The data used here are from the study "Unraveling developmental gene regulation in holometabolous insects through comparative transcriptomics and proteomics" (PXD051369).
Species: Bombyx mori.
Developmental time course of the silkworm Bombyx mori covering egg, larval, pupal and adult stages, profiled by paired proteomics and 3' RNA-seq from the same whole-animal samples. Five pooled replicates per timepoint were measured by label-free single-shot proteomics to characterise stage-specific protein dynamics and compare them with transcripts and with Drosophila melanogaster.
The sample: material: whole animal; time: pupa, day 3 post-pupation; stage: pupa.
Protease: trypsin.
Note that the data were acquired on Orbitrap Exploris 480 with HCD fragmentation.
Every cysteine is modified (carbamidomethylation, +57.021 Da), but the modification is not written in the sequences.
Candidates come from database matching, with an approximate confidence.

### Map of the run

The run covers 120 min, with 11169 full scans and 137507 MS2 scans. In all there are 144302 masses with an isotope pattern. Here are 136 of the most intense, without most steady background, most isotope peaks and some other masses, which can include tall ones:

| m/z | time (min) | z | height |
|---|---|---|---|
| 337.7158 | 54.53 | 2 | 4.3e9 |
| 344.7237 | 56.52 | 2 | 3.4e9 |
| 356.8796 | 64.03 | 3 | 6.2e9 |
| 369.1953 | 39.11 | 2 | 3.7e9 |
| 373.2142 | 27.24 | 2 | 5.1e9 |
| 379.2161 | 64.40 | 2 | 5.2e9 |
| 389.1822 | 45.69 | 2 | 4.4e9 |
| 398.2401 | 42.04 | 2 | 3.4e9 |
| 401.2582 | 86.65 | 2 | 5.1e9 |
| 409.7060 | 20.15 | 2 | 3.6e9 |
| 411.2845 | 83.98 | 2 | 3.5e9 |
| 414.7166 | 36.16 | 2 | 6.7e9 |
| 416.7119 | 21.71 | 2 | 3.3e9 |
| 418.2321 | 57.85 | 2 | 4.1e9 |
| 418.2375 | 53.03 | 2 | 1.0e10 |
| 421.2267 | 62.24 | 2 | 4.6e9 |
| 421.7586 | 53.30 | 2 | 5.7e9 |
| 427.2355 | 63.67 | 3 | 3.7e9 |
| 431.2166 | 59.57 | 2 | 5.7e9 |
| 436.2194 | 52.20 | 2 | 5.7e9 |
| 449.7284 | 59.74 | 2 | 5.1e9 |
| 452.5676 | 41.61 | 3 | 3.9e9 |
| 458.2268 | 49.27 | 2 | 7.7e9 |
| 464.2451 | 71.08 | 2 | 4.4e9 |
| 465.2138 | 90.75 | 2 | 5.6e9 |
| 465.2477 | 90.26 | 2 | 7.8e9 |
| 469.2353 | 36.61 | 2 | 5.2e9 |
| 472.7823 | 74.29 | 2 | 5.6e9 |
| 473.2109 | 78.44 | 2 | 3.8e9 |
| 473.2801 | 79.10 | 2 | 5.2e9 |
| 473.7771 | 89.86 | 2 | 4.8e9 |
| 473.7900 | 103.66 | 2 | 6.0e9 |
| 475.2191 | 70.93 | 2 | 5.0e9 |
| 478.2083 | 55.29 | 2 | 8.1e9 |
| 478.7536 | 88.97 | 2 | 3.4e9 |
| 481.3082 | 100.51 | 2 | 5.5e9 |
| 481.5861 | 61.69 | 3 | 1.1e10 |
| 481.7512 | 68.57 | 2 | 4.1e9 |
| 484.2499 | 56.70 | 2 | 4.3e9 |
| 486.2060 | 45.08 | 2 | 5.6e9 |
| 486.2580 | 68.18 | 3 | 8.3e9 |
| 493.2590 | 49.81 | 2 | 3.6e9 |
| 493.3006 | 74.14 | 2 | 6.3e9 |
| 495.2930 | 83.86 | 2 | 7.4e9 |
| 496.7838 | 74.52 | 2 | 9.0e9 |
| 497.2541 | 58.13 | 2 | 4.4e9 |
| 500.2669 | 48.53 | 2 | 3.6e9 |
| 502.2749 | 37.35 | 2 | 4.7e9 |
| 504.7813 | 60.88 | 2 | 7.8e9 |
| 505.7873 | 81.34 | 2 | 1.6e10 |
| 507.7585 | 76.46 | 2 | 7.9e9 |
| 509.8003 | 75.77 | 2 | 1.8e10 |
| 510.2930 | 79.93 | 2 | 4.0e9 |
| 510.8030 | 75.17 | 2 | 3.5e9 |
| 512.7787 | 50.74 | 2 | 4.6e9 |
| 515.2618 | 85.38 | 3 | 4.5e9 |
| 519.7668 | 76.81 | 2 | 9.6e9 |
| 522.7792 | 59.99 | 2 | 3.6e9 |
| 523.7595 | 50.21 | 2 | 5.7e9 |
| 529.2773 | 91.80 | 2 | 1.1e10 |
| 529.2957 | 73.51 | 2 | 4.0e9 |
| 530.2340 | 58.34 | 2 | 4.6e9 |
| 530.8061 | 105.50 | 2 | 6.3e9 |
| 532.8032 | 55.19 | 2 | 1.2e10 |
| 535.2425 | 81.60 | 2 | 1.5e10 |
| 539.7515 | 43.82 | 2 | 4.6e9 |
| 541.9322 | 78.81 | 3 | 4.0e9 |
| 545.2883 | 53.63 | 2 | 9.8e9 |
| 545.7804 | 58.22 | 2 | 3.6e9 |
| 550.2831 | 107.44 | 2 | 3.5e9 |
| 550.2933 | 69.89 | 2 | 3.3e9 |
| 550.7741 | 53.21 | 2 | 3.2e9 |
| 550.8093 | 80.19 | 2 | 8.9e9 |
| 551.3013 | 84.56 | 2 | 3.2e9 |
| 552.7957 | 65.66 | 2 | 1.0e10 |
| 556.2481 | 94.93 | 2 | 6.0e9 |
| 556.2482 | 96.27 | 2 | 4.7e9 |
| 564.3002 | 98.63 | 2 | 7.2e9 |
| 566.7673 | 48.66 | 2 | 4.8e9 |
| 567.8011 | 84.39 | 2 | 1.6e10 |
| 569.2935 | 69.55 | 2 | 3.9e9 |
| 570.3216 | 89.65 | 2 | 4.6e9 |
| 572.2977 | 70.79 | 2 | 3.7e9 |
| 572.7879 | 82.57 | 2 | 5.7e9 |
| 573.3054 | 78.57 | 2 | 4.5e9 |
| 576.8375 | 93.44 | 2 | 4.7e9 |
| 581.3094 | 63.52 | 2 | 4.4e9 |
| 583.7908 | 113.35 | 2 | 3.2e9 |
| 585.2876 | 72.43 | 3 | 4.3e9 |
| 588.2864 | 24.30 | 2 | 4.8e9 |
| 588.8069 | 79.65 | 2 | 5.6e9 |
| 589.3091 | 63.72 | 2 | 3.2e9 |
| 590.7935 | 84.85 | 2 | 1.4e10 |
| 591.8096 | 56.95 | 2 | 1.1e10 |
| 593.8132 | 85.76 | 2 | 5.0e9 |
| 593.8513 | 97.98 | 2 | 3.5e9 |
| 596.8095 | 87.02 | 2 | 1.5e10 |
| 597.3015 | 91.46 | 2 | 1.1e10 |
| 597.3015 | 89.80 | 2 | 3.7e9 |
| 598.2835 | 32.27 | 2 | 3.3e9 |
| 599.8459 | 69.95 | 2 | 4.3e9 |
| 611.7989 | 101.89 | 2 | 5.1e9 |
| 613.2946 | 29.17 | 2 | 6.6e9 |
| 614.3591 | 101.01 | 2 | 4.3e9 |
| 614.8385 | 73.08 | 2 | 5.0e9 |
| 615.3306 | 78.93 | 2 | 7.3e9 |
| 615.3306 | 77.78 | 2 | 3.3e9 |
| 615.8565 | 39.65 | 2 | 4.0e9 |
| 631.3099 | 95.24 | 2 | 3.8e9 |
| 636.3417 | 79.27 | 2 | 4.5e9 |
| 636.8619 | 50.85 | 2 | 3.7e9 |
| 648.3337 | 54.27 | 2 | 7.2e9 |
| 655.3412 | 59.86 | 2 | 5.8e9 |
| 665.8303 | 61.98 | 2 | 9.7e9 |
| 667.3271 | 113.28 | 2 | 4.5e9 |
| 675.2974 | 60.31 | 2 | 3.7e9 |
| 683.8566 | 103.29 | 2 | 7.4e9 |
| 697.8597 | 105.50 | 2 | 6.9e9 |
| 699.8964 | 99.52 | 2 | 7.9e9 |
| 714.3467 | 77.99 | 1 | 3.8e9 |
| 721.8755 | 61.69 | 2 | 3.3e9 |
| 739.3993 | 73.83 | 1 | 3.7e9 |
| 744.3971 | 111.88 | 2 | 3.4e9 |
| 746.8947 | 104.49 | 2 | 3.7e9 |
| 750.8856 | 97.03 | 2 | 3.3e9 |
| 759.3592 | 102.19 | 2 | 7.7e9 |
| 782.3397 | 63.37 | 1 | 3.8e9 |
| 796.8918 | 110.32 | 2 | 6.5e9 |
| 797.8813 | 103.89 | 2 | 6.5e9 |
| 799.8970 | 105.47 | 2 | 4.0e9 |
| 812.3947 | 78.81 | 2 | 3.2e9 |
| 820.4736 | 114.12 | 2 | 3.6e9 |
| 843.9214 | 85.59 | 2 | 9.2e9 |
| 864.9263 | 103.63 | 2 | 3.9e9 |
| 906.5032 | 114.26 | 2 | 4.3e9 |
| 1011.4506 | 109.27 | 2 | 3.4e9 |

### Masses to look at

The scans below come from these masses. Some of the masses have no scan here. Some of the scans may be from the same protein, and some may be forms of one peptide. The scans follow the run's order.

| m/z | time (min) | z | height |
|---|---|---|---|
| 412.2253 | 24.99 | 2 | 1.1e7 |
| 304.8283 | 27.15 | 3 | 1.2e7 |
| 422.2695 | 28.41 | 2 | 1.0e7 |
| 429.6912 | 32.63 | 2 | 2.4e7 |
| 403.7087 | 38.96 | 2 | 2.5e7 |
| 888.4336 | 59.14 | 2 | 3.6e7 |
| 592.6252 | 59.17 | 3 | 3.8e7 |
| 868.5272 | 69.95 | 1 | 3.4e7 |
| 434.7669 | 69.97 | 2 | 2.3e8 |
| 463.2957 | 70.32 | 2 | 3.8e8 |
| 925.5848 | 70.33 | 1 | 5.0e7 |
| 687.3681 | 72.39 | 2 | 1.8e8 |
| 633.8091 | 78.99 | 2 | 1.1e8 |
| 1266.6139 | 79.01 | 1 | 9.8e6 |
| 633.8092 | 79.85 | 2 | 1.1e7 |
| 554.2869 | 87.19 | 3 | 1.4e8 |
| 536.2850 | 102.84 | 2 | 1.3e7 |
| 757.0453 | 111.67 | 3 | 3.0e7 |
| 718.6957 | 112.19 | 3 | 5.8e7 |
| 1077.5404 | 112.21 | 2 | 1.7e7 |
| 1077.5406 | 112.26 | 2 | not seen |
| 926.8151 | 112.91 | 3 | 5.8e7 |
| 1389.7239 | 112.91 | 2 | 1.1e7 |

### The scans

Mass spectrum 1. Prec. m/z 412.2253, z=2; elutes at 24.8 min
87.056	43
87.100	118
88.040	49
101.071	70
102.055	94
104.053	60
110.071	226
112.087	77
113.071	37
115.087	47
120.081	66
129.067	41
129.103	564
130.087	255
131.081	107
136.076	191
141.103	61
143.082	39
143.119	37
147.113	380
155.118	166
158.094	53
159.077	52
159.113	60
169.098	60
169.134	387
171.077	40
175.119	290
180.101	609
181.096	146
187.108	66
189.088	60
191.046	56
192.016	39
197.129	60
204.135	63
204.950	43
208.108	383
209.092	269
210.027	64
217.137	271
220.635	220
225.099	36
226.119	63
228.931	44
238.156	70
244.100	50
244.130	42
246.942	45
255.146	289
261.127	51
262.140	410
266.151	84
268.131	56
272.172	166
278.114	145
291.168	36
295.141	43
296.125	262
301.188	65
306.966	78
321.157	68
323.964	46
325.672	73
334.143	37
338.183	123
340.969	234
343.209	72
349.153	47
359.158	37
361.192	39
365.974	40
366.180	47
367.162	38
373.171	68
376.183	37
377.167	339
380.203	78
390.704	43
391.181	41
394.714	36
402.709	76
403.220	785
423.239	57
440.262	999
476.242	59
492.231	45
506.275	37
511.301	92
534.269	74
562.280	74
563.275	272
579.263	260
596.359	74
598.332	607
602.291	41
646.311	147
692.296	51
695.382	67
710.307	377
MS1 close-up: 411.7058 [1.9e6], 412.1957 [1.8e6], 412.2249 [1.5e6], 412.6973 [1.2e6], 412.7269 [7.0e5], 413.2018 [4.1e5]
Fragment annotation:
101.071	a1
112.087	Imm-R-NH3
158.094	y1-NH3
175.119	y1
208.108	b2-H2O
209.092	b2-NH3
220.635	y4(2+)
226.119	b2
255.146	y2-NH3
266.151	int(PAP)
272.172	y2
295.141	b3-H2O
296.125	b3-NH3
343.209	y3
366.180	b4-H2O
367.162	b4-NH3
403.220	p-H2O(2+)
423.239	y4-NH3
440.262	y4
511.301	y5
534.269	b6-H2O
598.332	y6
695.382	y7
Interpretation: QPSAPAPR - 99%
Source protein: Aldo-keto reductase (101746802, H9IVT6)

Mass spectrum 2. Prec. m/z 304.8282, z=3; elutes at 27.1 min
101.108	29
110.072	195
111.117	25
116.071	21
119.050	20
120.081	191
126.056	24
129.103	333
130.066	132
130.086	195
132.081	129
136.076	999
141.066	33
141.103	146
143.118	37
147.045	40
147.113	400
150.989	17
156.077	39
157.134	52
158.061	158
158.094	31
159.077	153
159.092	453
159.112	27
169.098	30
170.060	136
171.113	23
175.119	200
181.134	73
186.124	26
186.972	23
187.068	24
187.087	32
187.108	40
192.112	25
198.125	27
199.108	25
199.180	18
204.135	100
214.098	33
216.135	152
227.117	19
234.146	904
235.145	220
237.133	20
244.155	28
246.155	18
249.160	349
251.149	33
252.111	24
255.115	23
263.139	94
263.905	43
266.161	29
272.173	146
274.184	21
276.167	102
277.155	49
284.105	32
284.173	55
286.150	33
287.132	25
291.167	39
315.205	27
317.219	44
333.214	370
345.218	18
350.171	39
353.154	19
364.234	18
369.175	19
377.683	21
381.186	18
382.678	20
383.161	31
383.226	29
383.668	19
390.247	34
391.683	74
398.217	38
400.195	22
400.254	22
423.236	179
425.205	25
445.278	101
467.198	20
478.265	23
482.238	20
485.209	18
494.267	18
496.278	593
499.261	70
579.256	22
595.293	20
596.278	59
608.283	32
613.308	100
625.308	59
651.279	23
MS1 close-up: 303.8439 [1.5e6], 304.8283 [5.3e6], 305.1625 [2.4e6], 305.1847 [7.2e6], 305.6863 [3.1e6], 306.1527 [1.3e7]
Fragment annotation:
101.108	Imm-K
110.072	Imm-H
129.103	y1-H2O
130.086	y1-NH3
147.113	y1
159.092	Imm-W
266.161	y2-H2O
272.173	a2
284.173	y2
381.186	y3-NH3
391.683	y6-NH3(2+)
398.217	y3
400.195	y6(2+)
482.238	y4-NH3
499.261	y4
595.293	y5-H2O
596.278	y5-NH3
613.308	y5
Interpretation: LWNTNHK - 98%
Source protein: Aldo-keto reductase (101746802, H9IVT6)

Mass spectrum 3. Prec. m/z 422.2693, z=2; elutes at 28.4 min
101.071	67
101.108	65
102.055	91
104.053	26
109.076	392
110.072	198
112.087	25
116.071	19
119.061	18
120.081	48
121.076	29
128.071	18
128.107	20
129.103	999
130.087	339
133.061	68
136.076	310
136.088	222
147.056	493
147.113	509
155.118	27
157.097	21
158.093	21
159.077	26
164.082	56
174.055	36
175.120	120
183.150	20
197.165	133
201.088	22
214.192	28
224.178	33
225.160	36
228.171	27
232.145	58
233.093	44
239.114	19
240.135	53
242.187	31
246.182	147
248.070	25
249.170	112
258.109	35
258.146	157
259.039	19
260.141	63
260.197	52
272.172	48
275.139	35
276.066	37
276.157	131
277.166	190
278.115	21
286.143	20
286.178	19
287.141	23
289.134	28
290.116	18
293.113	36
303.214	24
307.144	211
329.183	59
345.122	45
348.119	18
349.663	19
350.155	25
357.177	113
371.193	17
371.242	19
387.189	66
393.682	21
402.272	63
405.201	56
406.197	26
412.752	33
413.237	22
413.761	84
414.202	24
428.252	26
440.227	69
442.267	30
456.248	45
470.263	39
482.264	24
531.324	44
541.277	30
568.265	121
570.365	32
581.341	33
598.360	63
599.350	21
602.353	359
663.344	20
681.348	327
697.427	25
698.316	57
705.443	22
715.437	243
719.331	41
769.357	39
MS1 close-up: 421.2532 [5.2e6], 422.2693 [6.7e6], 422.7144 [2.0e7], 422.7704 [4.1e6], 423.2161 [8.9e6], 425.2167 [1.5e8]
Fragment annotation:
101.108	a1
102.055	Imm-E
129.103	y1-H2O
130.087	y1-NH3
147.113	y1
214.192	a2
224.178	b2-H2O
225.160	b2-NH3
228.171	y2-H2O
242.187	b2
246.182	y2
258.109	int(AEG)
286.143	int(EGV)
357.177	int(AEGV)
371.193	int(IAEG)
402.272	y4
413.761	p-NH3(2+)
442.267	b4
482.264	b5-NH3
570.365	a6
598.360	b6
602.353	y6
697.427	b7
715.437	y7
Interpretation: KIAEGVVK - 99%
Source protein: Aldo-keto reductase (101746802, H9IVT6)

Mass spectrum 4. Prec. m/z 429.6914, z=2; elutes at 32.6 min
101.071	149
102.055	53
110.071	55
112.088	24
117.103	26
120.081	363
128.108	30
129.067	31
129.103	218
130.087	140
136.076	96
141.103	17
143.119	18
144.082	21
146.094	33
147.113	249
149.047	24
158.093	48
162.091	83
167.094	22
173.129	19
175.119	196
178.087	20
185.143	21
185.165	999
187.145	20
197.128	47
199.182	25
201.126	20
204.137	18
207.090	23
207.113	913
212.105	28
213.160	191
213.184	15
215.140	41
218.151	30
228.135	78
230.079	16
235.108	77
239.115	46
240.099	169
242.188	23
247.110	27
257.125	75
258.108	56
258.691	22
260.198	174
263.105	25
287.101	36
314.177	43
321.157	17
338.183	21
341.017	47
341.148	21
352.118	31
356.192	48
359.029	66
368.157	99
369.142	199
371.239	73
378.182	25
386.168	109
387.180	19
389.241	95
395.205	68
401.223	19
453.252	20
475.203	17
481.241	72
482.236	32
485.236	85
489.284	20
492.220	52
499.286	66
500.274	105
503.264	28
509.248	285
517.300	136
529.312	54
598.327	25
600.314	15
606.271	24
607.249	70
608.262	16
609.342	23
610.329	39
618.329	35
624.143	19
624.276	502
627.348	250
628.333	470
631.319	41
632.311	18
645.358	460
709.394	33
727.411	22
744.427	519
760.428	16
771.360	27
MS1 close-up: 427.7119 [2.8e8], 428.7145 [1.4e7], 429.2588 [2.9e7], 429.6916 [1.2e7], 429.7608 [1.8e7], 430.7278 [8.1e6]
Fragment annotation:
112.088	Imm-R-NH3
120.081	Imm-F
136.076	Imm-Y
158.093	y1-NH3
175.119	y1
207.113	a2
235.108	b2
287.101	int(DNG)
321.157	y2-NH3
338.183	y2
378.182	y3-NH3
395.205	y3
492.220	y4-NH3
509.248	y4
606.271	y5-H2O
607.249	y5-NH3
624.276	y5
Interpretation: SFDNGYR - 99%
Source protein: Aldo-keto reductase (101746802, H9IVT6)

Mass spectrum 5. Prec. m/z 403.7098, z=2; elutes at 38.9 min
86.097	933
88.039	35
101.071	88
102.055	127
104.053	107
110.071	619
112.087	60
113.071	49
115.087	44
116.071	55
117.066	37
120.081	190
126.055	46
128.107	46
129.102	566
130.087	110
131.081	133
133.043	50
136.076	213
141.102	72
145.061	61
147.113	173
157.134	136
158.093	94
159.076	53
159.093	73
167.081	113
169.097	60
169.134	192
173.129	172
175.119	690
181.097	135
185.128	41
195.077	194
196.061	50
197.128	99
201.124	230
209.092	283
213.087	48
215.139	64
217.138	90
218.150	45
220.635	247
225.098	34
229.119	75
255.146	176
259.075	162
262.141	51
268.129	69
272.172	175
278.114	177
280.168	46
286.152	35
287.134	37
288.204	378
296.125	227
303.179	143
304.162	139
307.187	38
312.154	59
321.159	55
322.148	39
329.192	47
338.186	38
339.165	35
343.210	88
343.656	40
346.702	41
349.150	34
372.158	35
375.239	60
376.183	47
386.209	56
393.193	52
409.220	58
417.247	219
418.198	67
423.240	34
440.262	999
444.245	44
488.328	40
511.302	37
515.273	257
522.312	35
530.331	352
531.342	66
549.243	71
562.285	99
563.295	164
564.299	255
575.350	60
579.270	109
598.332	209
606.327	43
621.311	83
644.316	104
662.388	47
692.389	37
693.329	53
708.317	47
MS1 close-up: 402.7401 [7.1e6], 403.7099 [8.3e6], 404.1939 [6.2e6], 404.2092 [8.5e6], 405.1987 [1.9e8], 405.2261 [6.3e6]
Compared with scan 1, this peptide measures about 17.03 Da lighter. Recurring here: that scan's y1, y2, y3, y4, y4(2+), y5 and y6. Moved by the same mass: that scan's b2 to 209.092.
Fragment annotation:
101.071	Imm-Q
112.087	Imm-R-NH3
158.093	y1-NH3
175.119	y1
181.097	a2
209.092	b2
220.635	y4(2+)
255.146	y2-NH3
268.129	a3
272.172	y2
278.114	b3-H2O
296.125	b3
343.210	y3
349.150	b4-H2O
423.240	y4-NH3
440.262	y4
511.302	y5
598.332	y6
Interpretation: [Gln->pyro-Glu]-QPSAPAPR - 90%
Source protein: Aldo-keto reductase (101746802, H9IVT6)

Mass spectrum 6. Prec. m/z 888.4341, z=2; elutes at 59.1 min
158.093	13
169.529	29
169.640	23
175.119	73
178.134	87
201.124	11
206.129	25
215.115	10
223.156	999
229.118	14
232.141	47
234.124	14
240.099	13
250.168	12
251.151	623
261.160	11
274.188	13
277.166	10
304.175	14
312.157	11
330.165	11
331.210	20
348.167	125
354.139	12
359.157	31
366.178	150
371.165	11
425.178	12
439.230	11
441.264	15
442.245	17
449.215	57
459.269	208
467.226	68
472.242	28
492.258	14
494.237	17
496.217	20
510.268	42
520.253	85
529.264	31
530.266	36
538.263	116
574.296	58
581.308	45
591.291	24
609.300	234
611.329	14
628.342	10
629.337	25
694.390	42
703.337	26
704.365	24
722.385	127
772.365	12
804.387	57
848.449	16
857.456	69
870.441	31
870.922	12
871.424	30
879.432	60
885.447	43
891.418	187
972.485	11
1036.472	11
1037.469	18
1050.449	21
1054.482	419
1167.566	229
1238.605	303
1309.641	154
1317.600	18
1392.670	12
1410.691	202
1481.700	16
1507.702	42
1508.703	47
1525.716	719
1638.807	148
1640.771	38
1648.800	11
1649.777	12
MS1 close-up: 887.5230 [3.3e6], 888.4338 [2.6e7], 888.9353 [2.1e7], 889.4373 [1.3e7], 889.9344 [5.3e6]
Fragment annotation:
158.093	y1-NH3
175.119	y1
201.124	int(ID-CO)
215.115	y2-NH3
223.156	a2
229.118	int(ID)
232.141	y2
251.151	b2
312.157	int(IDT-H2O)
330.165	int(IDT)
331.210	y3
348.167	b3-H2O
359.157	int(DTAA)
366.178	b3
439.230	a4
442.245	y4-NH3
449.215	b4-H2O
459.269	y4
467.226	b4
510.268	a5
520.253	b5-H2O
538.263	b5
574.296	y5
581.308	a6
591.291	b6-H2O
609.300	b6
694.390	a7
703.337	y6
722.385	b7
804.387	y7
857.456	a8
879.432	p-H2O(2+)
885.447	b8
891.418	y8
972.485	b9
1036.472	y9-H2O
1054.482	y9
1167.566	y10
1238.605	y11
1309.641	y12
1317.600	b12
1392.670	y13-H2O
1410.691	y13
1507.702	y14-H2O
1508.703	y14-NH3
1525.716	y14
1638.807	y15
Interpretation: HIDTAAIYSTEDQVGR - 99%
Source protein: Aldo-keto reductase (101746802, H9IVT6)

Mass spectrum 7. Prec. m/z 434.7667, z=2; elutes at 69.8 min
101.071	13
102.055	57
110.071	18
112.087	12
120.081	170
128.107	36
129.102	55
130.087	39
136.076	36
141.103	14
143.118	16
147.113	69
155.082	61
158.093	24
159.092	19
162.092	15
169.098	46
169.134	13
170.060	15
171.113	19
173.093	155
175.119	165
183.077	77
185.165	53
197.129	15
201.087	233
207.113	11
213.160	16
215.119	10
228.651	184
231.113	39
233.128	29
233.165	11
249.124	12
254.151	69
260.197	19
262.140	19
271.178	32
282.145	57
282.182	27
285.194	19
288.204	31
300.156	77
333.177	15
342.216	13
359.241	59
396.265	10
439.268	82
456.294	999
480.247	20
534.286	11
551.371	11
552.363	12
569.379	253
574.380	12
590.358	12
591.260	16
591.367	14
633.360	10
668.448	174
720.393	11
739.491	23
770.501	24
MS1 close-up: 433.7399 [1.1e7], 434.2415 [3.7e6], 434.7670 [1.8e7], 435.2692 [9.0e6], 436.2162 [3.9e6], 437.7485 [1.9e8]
Fragment annotation:
102.055	a1
112.087	Imm-R-NH3
141.103	int(PA-CO)
143.118	int(AV-CO)
158.093	y1-NH3
169.098	int(PA)
171.113	int(AV)
173.093	a2
175.119	y1
183.077	b2-H2O
185.165	int(VL-CO)
201.087	b2
213.160	int(VL)
228.651	y4(2+)
271.178	y2-NH3
282.145	b3-H2O
282.182	int(LPA)
285.194	y5(2+)
288.204	y2
300.156	b3
342.216	y3-NH3
359.241	y3
439.268	y4-NH3
456.294	y4
569.379	y5
668.448	y6
739.491	y7
Interpretation: EAVLPALR - 99%
Source protein: Aldo-keto reductase (101746802, H9IVT6)

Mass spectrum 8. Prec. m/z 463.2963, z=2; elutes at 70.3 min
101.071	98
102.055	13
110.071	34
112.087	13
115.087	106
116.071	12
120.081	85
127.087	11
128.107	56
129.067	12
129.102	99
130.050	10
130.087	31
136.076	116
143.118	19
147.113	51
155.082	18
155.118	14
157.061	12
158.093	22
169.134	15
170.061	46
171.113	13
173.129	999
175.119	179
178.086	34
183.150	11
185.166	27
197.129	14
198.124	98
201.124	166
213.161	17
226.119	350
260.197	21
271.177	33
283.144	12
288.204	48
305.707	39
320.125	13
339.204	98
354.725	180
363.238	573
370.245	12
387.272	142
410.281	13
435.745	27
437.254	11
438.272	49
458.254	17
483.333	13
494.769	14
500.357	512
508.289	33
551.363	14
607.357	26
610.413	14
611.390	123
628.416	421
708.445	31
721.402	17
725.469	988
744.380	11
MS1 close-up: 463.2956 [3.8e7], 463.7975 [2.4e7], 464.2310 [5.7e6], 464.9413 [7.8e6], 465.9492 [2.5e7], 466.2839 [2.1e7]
Fragment annotation:
101.071	Imm-Q
112.087	Imm-R-NH3
158.093	y1-NH3
169.134	int(VP-CO)
173.129	a2
175.119	y1
185.166	int(IV-CO)
197.129	int(VP)
198.124	int(PQ-CO)
201.124	b2
213.161	int(IV)
226.119	int(PQ)
271.177	y2-NH3
288.204	y2
339.204	int(PQI)
354.725	y6-NH3(2+)
363.238	y6(2+)
370.245	y3-NH3
387.272	y3
438.272	int(VPQI)
483.333	y4-NH3
500.357	y4
611.390	y5-NH3
628.416	y5
708.445	y6-NH3
725.469	y6
Interpretation: TVPQIVLR - 98%
Source protein: Aldo-keto reductase (101746802, H9IVT6)

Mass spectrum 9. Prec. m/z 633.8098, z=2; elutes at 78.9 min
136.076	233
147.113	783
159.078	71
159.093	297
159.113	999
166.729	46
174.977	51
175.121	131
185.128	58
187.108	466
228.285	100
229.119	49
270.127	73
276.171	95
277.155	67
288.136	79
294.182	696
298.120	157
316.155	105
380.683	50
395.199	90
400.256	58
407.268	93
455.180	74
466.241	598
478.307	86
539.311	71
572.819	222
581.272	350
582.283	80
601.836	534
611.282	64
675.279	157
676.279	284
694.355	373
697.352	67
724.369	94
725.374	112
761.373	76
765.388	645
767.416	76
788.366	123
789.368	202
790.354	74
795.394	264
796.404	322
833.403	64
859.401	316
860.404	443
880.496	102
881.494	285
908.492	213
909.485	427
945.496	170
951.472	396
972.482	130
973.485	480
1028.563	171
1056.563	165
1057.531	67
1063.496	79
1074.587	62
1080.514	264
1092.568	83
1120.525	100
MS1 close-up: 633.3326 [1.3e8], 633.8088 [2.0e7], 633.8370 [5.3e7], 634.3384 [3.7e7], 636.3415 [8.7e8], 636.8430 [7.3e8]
Fragment annotation:
136.076	Imm-Y
159.093	Imm-W
159.113	a2
175.121	y1
187.108	b2
316.155	b3
395.199	y3
466.241	y4
581.272	y5
694.355	y6
765.388	y7
951.472	y8
1063.496	y9-NH3
1080.514	y9
Interpretation: SVEWAIDAGYR - 99%
Source protein: Aldo-keto reductase (101746802, H9IVT6)

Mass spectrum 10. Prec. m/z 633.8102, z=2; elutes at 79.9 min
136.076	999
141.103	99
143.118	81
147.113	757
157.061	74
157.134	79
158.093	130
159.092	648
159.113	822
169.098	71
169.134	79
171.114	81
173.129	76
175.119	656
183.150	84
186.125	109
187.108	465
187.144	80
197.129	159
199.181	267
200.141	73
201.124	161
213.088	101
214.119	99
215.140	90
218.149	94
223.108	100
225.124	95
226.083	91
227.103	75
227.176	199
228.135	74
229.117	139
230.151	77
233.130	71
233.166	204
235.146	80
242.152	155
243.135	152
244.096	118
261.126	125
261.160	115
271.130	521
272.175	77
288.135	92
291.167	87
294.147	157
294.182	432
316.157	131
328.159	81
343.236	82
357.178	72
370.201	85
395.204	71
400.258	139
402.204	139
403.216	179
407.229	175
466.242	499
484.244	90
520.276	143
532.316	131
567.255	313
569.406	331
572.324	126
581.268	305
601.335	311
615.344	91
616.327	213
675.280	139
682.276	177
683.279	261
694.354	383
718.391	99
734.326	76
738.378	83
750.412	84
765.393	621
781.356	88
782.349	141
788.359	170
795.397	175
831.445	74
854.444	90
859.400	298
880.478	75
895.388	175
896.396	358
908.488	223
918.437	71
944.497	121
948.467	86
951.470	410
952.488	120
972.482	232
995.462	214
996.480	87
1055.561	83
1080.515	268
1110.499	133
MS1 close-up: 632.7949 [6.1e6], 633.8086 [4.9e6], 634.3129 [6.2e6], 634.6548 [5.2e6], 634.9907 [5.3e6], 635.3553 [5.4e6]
The same precursor as scan 9. The peaks in common include scan 9's y1, y3, y4, y5, y6, y7, y8 and y9.
Fragment annotation:
136.076	Imm-Y
158.093	y1-NH3
159.092	Imm-W
159.113	a2
169.098	b2-H2O
175.119	y1
187.108	b2
244.096	int(DAG)
357.178	int(IDAG)
395.204	y3
466.242	y4
581.268	y5
694.354	y6
765.393	y7
951.470	y8
1080.515	y9
Interpretation: SVEWAIDAGYR - 99%
Source protein: Aldo-keto reductase (101746802, H9IVT6)

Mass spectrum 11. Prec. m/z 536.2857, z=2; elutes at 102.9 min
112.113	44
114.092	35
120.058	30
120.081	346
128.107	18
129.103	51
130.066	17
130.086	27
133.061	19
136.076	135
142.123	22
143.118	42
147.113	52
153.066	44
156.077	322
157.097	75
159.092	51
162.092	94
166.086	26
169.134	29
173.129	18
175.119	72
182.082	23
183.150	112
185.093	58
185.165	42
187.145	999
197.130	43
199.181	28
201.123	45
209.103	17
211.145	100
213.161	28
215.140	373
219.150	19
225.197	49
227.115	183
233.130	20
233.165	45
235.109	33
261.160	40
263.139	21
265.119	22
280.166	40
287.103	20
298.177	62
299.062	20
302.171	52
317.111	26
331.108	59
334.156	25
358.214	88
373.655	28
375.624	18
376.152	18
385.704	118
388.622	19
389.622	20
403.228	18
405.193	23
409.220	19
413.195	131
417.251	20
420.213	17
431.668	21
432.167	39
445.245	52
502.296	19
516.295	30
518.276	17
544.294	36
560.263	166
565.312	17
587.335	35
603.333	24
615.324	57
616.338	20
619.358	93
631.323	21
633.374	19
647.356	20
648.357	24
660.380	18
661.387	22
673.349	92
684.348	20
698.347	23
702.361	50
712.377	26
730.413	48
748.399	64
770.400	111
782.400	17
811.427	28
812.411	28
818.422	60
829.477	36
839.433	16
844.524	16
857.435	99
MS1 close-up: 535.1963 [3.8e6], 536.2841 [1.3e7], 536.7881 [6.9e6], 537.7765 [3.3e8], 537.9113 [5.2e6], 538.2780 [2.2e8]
Fragment annotation:
120.081	Imm-F
156.077	y1
157.097	int(SP-CO)
159.092	Imm-W
173.129	int(LS-CO)
183.150	int(PL-CO)
185.093	int(SP)
187.145	a2
197.130	b2-H2O
201.123	int(LS)
209.103	y2-H2O
211.145	int(PL)
215.140	b2
227.115	y2
233.165	int(LF-CO)
261.160	int(LF)
280.166	int(LSP-H2O)
298.177	int(LSP)
302.171	b3
334.156	int(FW)
358.214	int(PLF)
385.704	y6(2+)
405.193	int(FWA)
413.195	y3
420.213	y7-H2O(2+)
445.245	int(SPLF)
518.276	int(LFWA)
544.294	int(PLFW)
560.263	y4
673.349	y5
770.400	y6
857.435	y7
Interpretation: TLSPLFWAH - 99%
Source protein: Aldo-keto reductase (101746802, H9IVT6)

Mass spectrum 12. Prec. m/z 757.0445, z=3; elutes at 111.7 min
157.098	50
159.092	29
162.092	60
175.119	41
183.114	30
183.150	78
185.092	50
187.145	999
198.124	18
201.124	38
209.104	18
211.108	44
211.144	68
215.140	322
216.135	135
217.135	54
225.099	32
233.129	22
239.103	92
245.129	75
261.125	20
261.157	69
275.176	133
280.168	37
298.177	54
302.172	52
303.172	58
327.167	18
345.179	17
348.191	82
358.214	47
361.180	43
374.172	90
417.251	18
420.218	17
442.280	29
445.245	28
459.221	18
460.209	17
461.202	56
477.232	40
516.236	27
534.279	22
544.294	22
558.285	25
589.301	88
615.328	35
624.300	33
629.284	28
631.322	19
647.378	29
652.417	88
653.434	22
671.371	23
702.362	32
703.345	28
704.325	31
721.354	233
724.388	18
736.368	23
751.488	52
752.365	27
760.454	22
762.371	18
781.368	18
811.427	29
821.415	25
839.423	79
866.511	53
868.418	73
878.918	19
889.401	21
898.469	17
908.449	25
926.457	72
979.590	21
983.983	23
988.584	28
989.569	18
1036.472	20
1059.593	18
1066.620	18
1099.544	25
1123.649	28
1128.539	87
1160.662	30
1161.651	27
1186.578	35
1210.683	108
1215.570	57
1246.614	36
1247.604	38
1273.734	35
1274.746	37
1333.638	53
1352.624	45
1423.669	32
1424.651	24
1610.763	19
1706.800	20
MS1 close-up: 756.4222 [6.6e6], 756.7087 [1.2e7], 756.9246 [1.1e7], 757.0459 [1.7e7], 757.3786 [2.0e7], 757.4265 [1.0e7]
Fragment annotation:
157.098	int(SP-CO)
159.092	Imm-W
183.114	int(LS-H2O)
183.150	int(PL-CO)
185.092	int(SP)
187.145	a2
198.124	int(SK-H2O)
201.124	int(LS)
209.104	int(AH)
211.144	int(PL)
215.140	b2
216.135	int(SK)
217.135	int(FP-CO)
225.099	int(HS)
233.129	int(PY-CO)
245.129	int(FP)
261.125	int(PY)
261.157	y2
280.168	int(LSP-H2O)
298.177	int(LSP)
302.172	b3
327.167	int(ESK-H2O)
345.179	int(ESK)
348.191	y3
358.214	int(PLF)
361.180	y6(2+)
374.172	int(PFE)
445.245	int(SPLF)
459.221	y4-H2O
460.209	y4-NH3
461.202	int(PFES)
477.232	y4
544.294	int(PLFW)
589.301	int(PFESK)
615.328	int(PLFWA)
624.300	y5
703.345	y6-H2O
704.325	y6-NH3
721.354	y6
868.418	y7
878.918	y14(2+)
926.457	y15-H2O(2+)
983.983	y16(2+)
1128.539	y9
1215.570	y10
1352.624	y11
1423.669	y12
Interpretation: TLSPLFWAHSPYFPFESKN via the M+1 peak - 99%
Source protein: Aldo-keto reductase (101746802, H9IVT6)

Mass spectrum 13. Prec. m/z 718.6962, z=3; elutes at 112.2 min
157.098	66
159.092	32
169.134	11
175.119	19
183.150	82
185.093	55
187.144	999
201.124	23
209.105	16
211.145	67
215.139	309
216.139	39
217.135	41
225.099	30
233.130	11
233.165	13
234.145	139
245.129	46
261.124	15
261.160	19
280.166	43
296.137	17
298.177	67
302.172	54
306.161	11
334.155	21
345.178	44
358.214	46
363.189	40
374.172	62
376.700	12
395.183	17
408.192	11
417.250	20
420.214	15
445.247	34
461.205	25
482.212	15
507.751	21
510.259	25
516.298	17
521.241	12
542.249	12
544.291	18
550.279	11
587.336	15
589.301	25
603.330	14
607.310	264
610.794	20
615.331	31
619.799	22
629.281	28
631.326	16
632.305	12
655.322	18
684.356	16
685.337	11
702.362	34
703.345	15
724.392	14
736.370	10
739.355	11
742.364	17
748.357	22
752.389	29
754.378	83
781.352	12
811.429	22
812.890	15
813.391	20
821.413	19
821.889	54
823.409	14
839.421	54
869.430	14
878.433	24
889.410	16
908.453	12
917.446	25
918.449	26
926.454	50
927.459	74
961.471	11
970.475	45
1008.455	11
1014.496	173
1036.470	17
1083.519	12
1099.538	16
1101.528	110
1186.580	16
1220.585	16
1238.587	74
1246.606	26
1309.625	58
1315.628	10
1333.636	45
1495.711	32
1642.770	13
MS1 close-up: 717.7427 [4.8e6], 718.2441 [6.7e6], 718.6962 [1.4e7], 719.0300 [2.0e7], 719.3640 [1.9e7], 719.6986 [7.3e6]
Relative to scan 11, this peptide measures about 1082.51 Da heavier. Recurring here: that scan's b2 and b3. Moved by the same mass: scan 11's y1 to 1238.587 (y10 here), y2 to 1309.625 (y11 here), y3 to 1495.711 (y12 here), y4 to 1642.770 (y13 here).
Fragment annotation:
157.098	int(SP-CO)
159.092	Imm-W
183.150	int(PL-CO)
185.093	int(SP)
187.144	a2
201.124	int(LS)
209.105	int(AH)
211.145	int(PL)
215.139	b2
217.135	int(FP-CO)
225.099	int(HS)
233.130	int(PY-CO)
233.165	int(LF-CO)
234.145	y2
245.129	int(FP)
261.124	int(PY)
261.160	int(LF)
280.166	int(LSP-H2O)
296.137	int(AHS)
298.177	int(LSP)
302.172	b3
306.161	int(FW-CO)
334.155	int(FW)
345.178	y3-H2O
358.214	int(PLF)
363.189	y3
374.172	int(PFE)
395.183	int(WAH)
408.192	int(PYF)
445.247	int(SPLF)
461.205	int(PFES)
507.751	y8(2+)
510.259	y4
521.241	int(FPFE)
542.249	int(FWAH)
544.291	int(PLFW)
589.301	y5-H2O
607.310	y5
610.794	y10-H2O(2+)
615.331	int(PLFWA)
619.799	y10(2+)
655.322	y11(2+)
736.370	y6-H2O
739.355	y12-H2O(2+)
748.357	y12(2+)
752.389	int(PLFWAH)
754.378	y6
781.352	int(PYFPFE)
812.890	y13-H2O(2+)
813.391	y13-H2O(2+)+i
821.889	y13(2+)
869.430	y14-H2O(2+)
878.433	y14(2+)
917.446	y7
918.449	y15-NH3(2+)
961.471	y16-H2O(2+)
970.475	y16(2+)
1014.496	y8
1083.519	y9-H2O
1101.528	y9
1220.585	y10-H2O
1238.587	y10
1309.625	y11
1495.711	y12
1642.770	y13
Interpretation: TLSPLFWAHSPYFPFESK - 99%
Source protein: Aldo-keto reductase (101746802, H9IVT6)

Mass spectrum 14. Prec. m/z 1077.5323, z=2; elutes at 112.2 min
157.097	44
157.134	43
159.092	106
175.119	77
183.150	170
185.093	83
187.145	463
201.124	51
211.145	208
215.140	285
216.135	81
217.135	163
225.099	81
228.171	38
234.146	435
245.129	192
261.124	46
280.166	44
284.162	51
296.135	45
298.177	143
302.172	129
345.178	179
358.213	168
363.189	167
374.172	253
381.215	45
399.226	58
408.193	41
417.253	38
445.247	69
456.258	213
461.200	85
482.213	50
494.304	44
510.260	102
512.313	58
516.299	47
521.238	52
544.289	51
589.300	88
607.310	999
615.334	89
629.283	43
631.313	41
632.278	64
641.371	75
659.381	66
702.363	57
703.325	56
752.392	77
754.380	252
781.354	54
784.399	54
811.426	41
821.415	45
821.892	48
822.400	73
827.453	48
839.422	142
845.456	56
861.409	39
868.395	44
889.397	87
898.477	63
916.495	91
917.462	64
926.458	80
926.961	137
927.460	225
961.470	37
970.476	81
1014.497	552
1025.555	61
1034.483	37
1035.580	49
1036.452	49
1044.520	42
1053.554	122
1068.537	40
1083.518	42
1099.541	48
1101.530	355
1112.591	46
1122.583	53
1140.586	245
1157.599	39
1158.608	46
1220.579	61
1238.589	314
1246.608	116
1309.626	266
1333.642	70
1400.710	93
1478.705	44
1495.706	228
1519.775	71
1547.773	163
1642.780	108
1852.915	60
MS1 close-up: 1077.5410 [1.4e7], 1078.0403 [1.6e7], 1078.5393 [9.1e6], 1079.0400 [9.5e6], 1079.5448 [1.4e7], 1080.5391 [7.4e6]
The same neutral mass as scan 13, in a different charge state and at about the same time. The peaks in common include scan 13's y8, y9, y10, y11, y12, y13, y13(2+) and y16(2+).
Fragment annotation:
157.097	int(SP-CO)
159.092	Imm-W
183.150	int(PL-CO)
185.093	int(SP)
187.145	a2
201.124	int(LS)
211.145	int(PL)
215.140	b2
216.135	y2-H2O
217.135	int(FP-CO)
225.099	int(HS)
234.146	y2
245.129	int(FP)
261.124	int(PY)
280.166	int(LSP-H2O)
284.162	b3-H2O
296.135	int(AHS)
298.177	int(LSP)
302.172	b3
345.178	y3-H2O
358.213	int(PLF)
363.189	y3
374.172	int(PFE)
381.215	b4-H2O
399.226	b4
408.193	int(PYF)
445.247	int(SPLF)
482.213	int(WAHS)
494.304	b5-H2O
510.260	y4
512.313	b5
521.238	int(FPFE)
589.300	y5-H2O
607.310	y5
615.334	int(PLFWA)
641.371	b6-H2O
659.381	b6
752.392	int(PLFWAH)
754.380	y6
781.354	int(PYFPFE)
821.892	y13(2+)
822.400	y13(2+)+i
827.453	b7-H2O
845.456	b7
898.477	b8-H2O
916.495	b8
926.961	y15(2+)
927.460	y15(2+)+i
961.470	y16-H2O(2+)
970.476	y16(2+)
1014.497	y8
1025.555	a9
1053.554	b9
1068.537	p-H2O(2+)
1083.518	y9-H2O
1101.530	y9
1112.591	a10
1122.583	b10-H2O
1140.586	b10
1220.579	y10-H2O
1238.589	y10
1309.626	y11
1400.710	b12
1495.706	y12
1519.775	a13
1547.773	b13
1642.780	y13
1852.915	y15
Interpretation: TLSPLFWAHSPYFPFESK - 90%
Source protein: Aldo-keto reductase (101746802, H9IVT6)

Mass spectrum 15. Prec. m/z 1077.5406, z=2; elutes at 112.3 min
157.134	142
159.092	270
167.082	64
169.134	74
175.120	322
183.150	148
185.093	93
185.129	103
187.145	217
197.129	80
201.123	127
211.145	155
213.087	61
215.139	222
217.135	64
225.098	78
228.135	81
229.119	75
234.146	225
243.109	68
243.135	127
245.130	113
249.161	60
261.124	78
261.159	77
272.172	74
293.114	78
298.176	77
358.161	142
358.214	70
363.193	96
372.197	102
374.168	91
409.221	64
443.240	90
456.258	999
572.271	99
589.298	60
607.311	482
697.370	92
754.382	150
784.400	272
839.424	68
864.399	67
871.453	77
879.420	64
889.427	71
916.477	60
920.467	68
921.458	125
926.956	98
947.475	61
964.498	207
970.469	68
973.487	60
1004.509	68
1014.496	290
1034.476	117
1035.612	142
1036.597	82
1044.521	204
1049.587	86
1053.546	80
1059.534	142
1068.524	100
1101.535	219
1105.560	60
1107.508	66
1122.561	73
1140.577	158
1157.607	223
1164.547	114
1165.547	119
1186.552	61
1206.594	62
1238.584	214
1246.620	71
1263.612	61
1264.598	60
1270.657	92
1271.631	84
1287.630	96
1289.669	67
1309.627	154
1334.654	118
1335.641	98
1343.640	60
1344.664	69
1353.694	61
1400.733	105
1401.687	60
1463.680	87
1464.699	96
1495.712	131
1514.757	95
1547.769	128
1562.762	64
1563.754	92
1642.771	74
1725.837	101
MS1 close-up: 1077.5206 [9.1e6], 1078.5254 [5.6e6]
The same neutral mass as scan 13, in a different charge state and at about the same time. The peaks in common include scan 13's y6, y8, y9, y10, y11, y12, y13 and y16(2+).
Fragment annotation:
159.092	Imm-W
187.145	a2
197.129	b2-H2O
215.139	b2
234.146	y2
298.176	int(LSP)
358.214	int(PLF)
363.193	y3
589.298	y5-H2O
607.311	y5
754.382	y6
916.477	b8
926.956	y15(2+)
970.469	y16(2+)
1014.496	y8
1053.546	b9
1068.524	p-H2O(2+)
1101.535	y9
1122.561	b10-H2O
1140.577	b10
1238.584	y10
1309.627	y11
1495.712	y12
1547.769	b13
1642.771	y13
Interpretation: TLSPLFWAHSPYFPFESK - 99%
Source protein: Aldo-keto reductase (101746802, H9IVT6)

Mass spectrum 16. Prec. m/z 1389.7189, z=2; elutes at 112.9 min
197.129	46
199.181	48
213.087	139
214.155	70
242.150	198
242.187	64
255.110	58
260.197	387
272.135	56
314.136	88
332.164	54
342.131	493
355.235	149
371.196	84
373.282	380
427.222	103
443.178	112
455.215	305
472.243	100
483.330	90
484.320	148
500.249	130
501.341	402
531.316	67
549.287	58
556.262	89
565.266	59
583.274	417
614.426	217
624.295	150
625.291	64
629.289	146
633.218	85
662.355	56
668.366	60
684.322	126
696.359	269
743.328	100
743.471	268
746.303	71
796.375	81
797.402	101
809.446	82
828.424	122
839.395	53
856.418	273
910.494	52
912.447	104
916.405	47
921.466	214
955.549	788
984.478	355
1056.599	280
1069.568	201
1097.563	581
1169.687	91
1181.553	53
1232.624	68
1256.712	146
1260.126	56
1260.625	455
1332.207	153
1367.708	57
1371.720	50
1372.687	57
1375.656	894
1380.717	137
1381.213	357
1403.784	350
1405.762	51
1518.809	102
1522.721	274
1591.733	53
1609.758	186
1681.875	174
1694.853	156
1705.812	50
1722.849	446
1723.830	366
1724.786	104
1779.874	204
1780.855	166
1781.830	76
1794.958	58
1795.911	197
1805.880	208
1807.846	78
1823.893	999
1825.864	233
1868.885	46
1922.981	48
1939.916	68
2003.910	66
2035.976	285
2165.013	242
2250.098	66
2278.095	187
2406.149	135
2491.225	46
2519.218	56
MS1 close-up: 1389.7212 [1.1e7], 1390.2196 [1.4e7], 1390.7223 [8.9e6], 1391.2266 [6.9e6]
Fragment annotation:
213.087	int(PD)
214.155	int(IQ-CO)
242.150	int(IQ)
242.187	y2-H2O
255.110	b2-NH3
260.197	y2
272.135	b2
314.136	int(TPD)
342.131	int(PDE)
355.235	int(IQI)
371.196	int(EIQ)
373.282	y3
427.222	int(LTPD)
443.178	int(TPDE)
455.215	int(PDEI)
483.330	y4-H2O
484.320	y4-NH3
500.249	b4
501.341	y4
583.274	int(PDEIQ)
614.426	y5
629.289	b5
696.359	int(PDEIQL)
743.328	b6
743.471	y6
796.375	b13-H2O(2+)
828.424	a7
839.395	b7-NH3
856.418	b7
912.447	b15(2+)
955.549	y8
984.478	b8
1056.599	y9
1069.568	a9
1097.563	b9
1169.687	y10
1232.624	a10
1256.712	y11
1260.126	b21(2+)
1260.625	b10
1332.207	y22(2+)
1375.656	b11
1380.717	p-H2O(2+)
1381.213	p-NH3(2+)
1403.784	y12
1518.809	y13
1522.721	b12
1591.733	b13-H2O
1609.758	b13
1681.875	y14
1694.853	a14
1705.812	b14-NH3
1722.849	b14
1794.958	y15
1805.880	b15-H2O
1823.893	b15
2035.976	b17
2165.013	b18
2250.098	a19
2278.095	b19
2406.149	b20
2519.218	b21
Interpretation: DRVEENIQIYDFSLTPDEIQLLK - 99%
Source protein: Aldo-keto reductase (101746802, H9IVT6)

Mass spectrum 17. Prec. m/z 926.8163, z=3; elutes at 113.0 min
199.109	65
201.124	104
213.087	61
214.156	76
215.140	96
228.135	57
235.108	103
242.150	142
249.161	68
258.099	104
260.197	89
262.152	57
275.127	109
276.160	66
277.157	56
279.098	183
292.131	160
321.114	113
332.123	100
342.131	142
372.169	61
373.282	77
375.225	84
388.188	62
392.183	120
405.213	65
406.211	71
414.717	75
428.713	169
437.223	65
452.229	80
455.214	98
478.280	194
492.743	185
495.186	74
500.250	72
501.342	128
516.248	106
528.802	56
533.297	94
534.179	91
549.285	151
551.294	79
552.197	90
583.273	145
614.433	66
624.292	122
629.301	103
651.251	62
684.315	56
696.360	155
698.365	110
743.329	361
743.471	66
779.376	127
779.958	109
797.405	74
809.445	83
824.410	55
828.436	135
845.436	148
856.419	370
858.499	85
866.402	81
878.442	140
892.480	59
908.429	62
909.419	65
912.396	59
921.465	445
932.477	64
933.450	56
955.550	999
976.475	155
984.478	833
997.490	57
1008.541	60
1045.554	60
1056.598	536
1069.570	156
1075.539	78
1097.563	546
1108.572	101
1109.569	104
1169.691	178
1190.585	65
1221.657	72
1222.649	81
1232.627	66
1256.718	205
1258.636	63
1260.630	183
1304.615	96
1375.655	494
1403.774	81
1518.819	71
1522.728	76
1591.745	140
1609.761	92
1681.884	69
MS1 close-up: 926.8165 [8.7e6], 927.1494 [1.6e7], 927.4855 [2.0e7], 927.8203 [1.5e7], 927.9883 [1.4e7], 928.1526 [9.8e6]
Same neutral mass as scan 16, in a different charge state and at about the same time. Shared peaks include scan 16's y6, y8, y9, y10, y11, y12, y13 and y14.
Fragment annotation:
199.109	int(TP)
201.124	int(SL)
213.087	int(PD)
214.156	int(IQ-CO)
215.140	int(LT)
228.135	int(NI)
235.108	int(FS)
242.150	int(IQ)
249.161	int(IY-CO)
260.197	y2
277.157	int(IY)
279.098	int(YD)
342.131	int(PDE)
372.169	b6(2+)
373.282	y3
392.183	int(IYD)
405.213	int(QIY)
428.713	b7(2+)
455.214	int(PDEI)
478.280	y8(2+)
492.743	b8(2+)
500.250	b4
501.342	y4
528.802	y9(2+)
549.285	b9(2+)
583.273	int(PDEIQ)
614.433	y5
696.360	int(PDEIQL)
743.329	b6
743.471	y6
856.419	b7
858.499	y7
955.550	y8
984.478	b8
1056.598	y9
1069.570	a9
1097.563	b9
1169.691	y10
1232.627	a10
1256.718	y11
1260.630	b10
1375.655	b11
1403.774	y12
1518.819	y13
1522.728	b12
1591.745	b13-H2O
1609.761	b13
1681.884	y14
Interpretation: DRVEENIQIYDFSLTPDEIQLLK - 99%
Source protein: Aldo-keto reductase (101746802, H9IVT6)

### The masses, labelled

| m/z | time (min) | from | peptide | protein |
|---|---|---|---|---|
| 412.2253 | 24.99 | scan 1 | QPSAPAPR | Aldo-keto reductase (H9IVT6) |
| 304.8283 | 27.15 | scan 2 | LWNTNHK | Aldo-keto reductase (H9IVT6) |
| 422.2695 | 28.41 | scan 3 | KIAEGVVK | Aldo-keto reductase (H9IVT6) |
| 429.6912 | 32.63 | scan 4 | SFDNGYR | Aldo-keto reductase (H9IVT6) |
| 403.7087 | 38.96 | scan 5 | [Gln->pyro-Glu]-QPSAPAPR | Aldo-keto reductase (H9IVT6) |
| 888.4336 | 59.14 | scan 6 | HIDTAAIYSTEDQVGR | Aldo-keto reductase (H9IVT6) |
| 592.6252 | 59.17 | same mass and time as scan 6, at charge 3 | HIDTAAIYSTEDQVGR | Aldo-keto reductase (H9IVT6) |
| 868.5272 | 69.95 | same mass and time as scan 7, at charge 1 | EAVLPALR | Aldo-keto reductase (H9IVT6) |
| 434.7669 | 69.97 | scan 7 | EAVLPALR | Aldo-keto reductase (H9IVT6) |
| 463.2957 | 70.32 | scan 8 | TVPQIVLR | Aldo-keto reductase (H9IVT6) |
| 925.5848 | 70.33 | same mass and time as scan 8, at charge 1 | TVPQIVLR | Aldo-keto reductase (H9IVT6) |
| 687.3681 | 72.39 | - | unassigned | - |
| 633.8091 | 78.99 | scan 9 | SVEWAIDAGYR | Aldo-keto reductase (H9IVT6) |
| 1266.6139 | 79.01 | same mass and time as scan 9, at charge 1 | SVEWAIDAGYR | Aldo-keto reductase (H9IVT6) |
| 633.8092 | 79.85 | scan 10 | SVEWAIDAGYR | Aldo-keto reductase (H9IVT6) |
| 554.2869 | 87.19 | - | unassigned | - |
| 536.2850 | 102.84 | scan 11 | TLSPLFWAH | Aldo-keto reductase (H9IVT6) |
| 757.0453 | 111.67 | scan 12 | TLSPLFWAHSPYFPFESKN via the M+1 peak | Aldo-keto reductase (H9IVT6) |
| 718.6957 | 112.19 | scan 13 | TLSPLFWAHSPYFPFESK | Aldo-keto reductase (H9IVT6) |
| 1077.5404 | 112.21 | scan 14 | TLSPLFWAHSPYFPFESK | Aldo-keto reductase (H9IVT6) |
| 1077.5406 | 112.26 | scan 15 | TLSPLFWAHSPYFPFESK | Aldo-keto reductase (H9IVT6) |
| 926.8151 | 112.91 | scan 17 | DRVEENIQIYDFSLTPDEIQLLK | Aldo-keto reductase (H9IVT6) |
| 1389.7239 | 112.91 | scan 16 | DRVEENIQIYDFSLTPDEIQLLK | Aldo-keto reductase (H9IVT6) |

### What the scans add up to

- Scans 1, 2, 3, 4, 5, 6, 7, 8, 9, 10, 11, 12, 13, 14, 15, 16 and 17: 12 peptides of Aldo-keto reductase (101746802, H9IVT6). These scans cover residues 60-86, 91-98, 108-114, 116-123, 236-243, 259-266 and 283-331 of its 331 residues.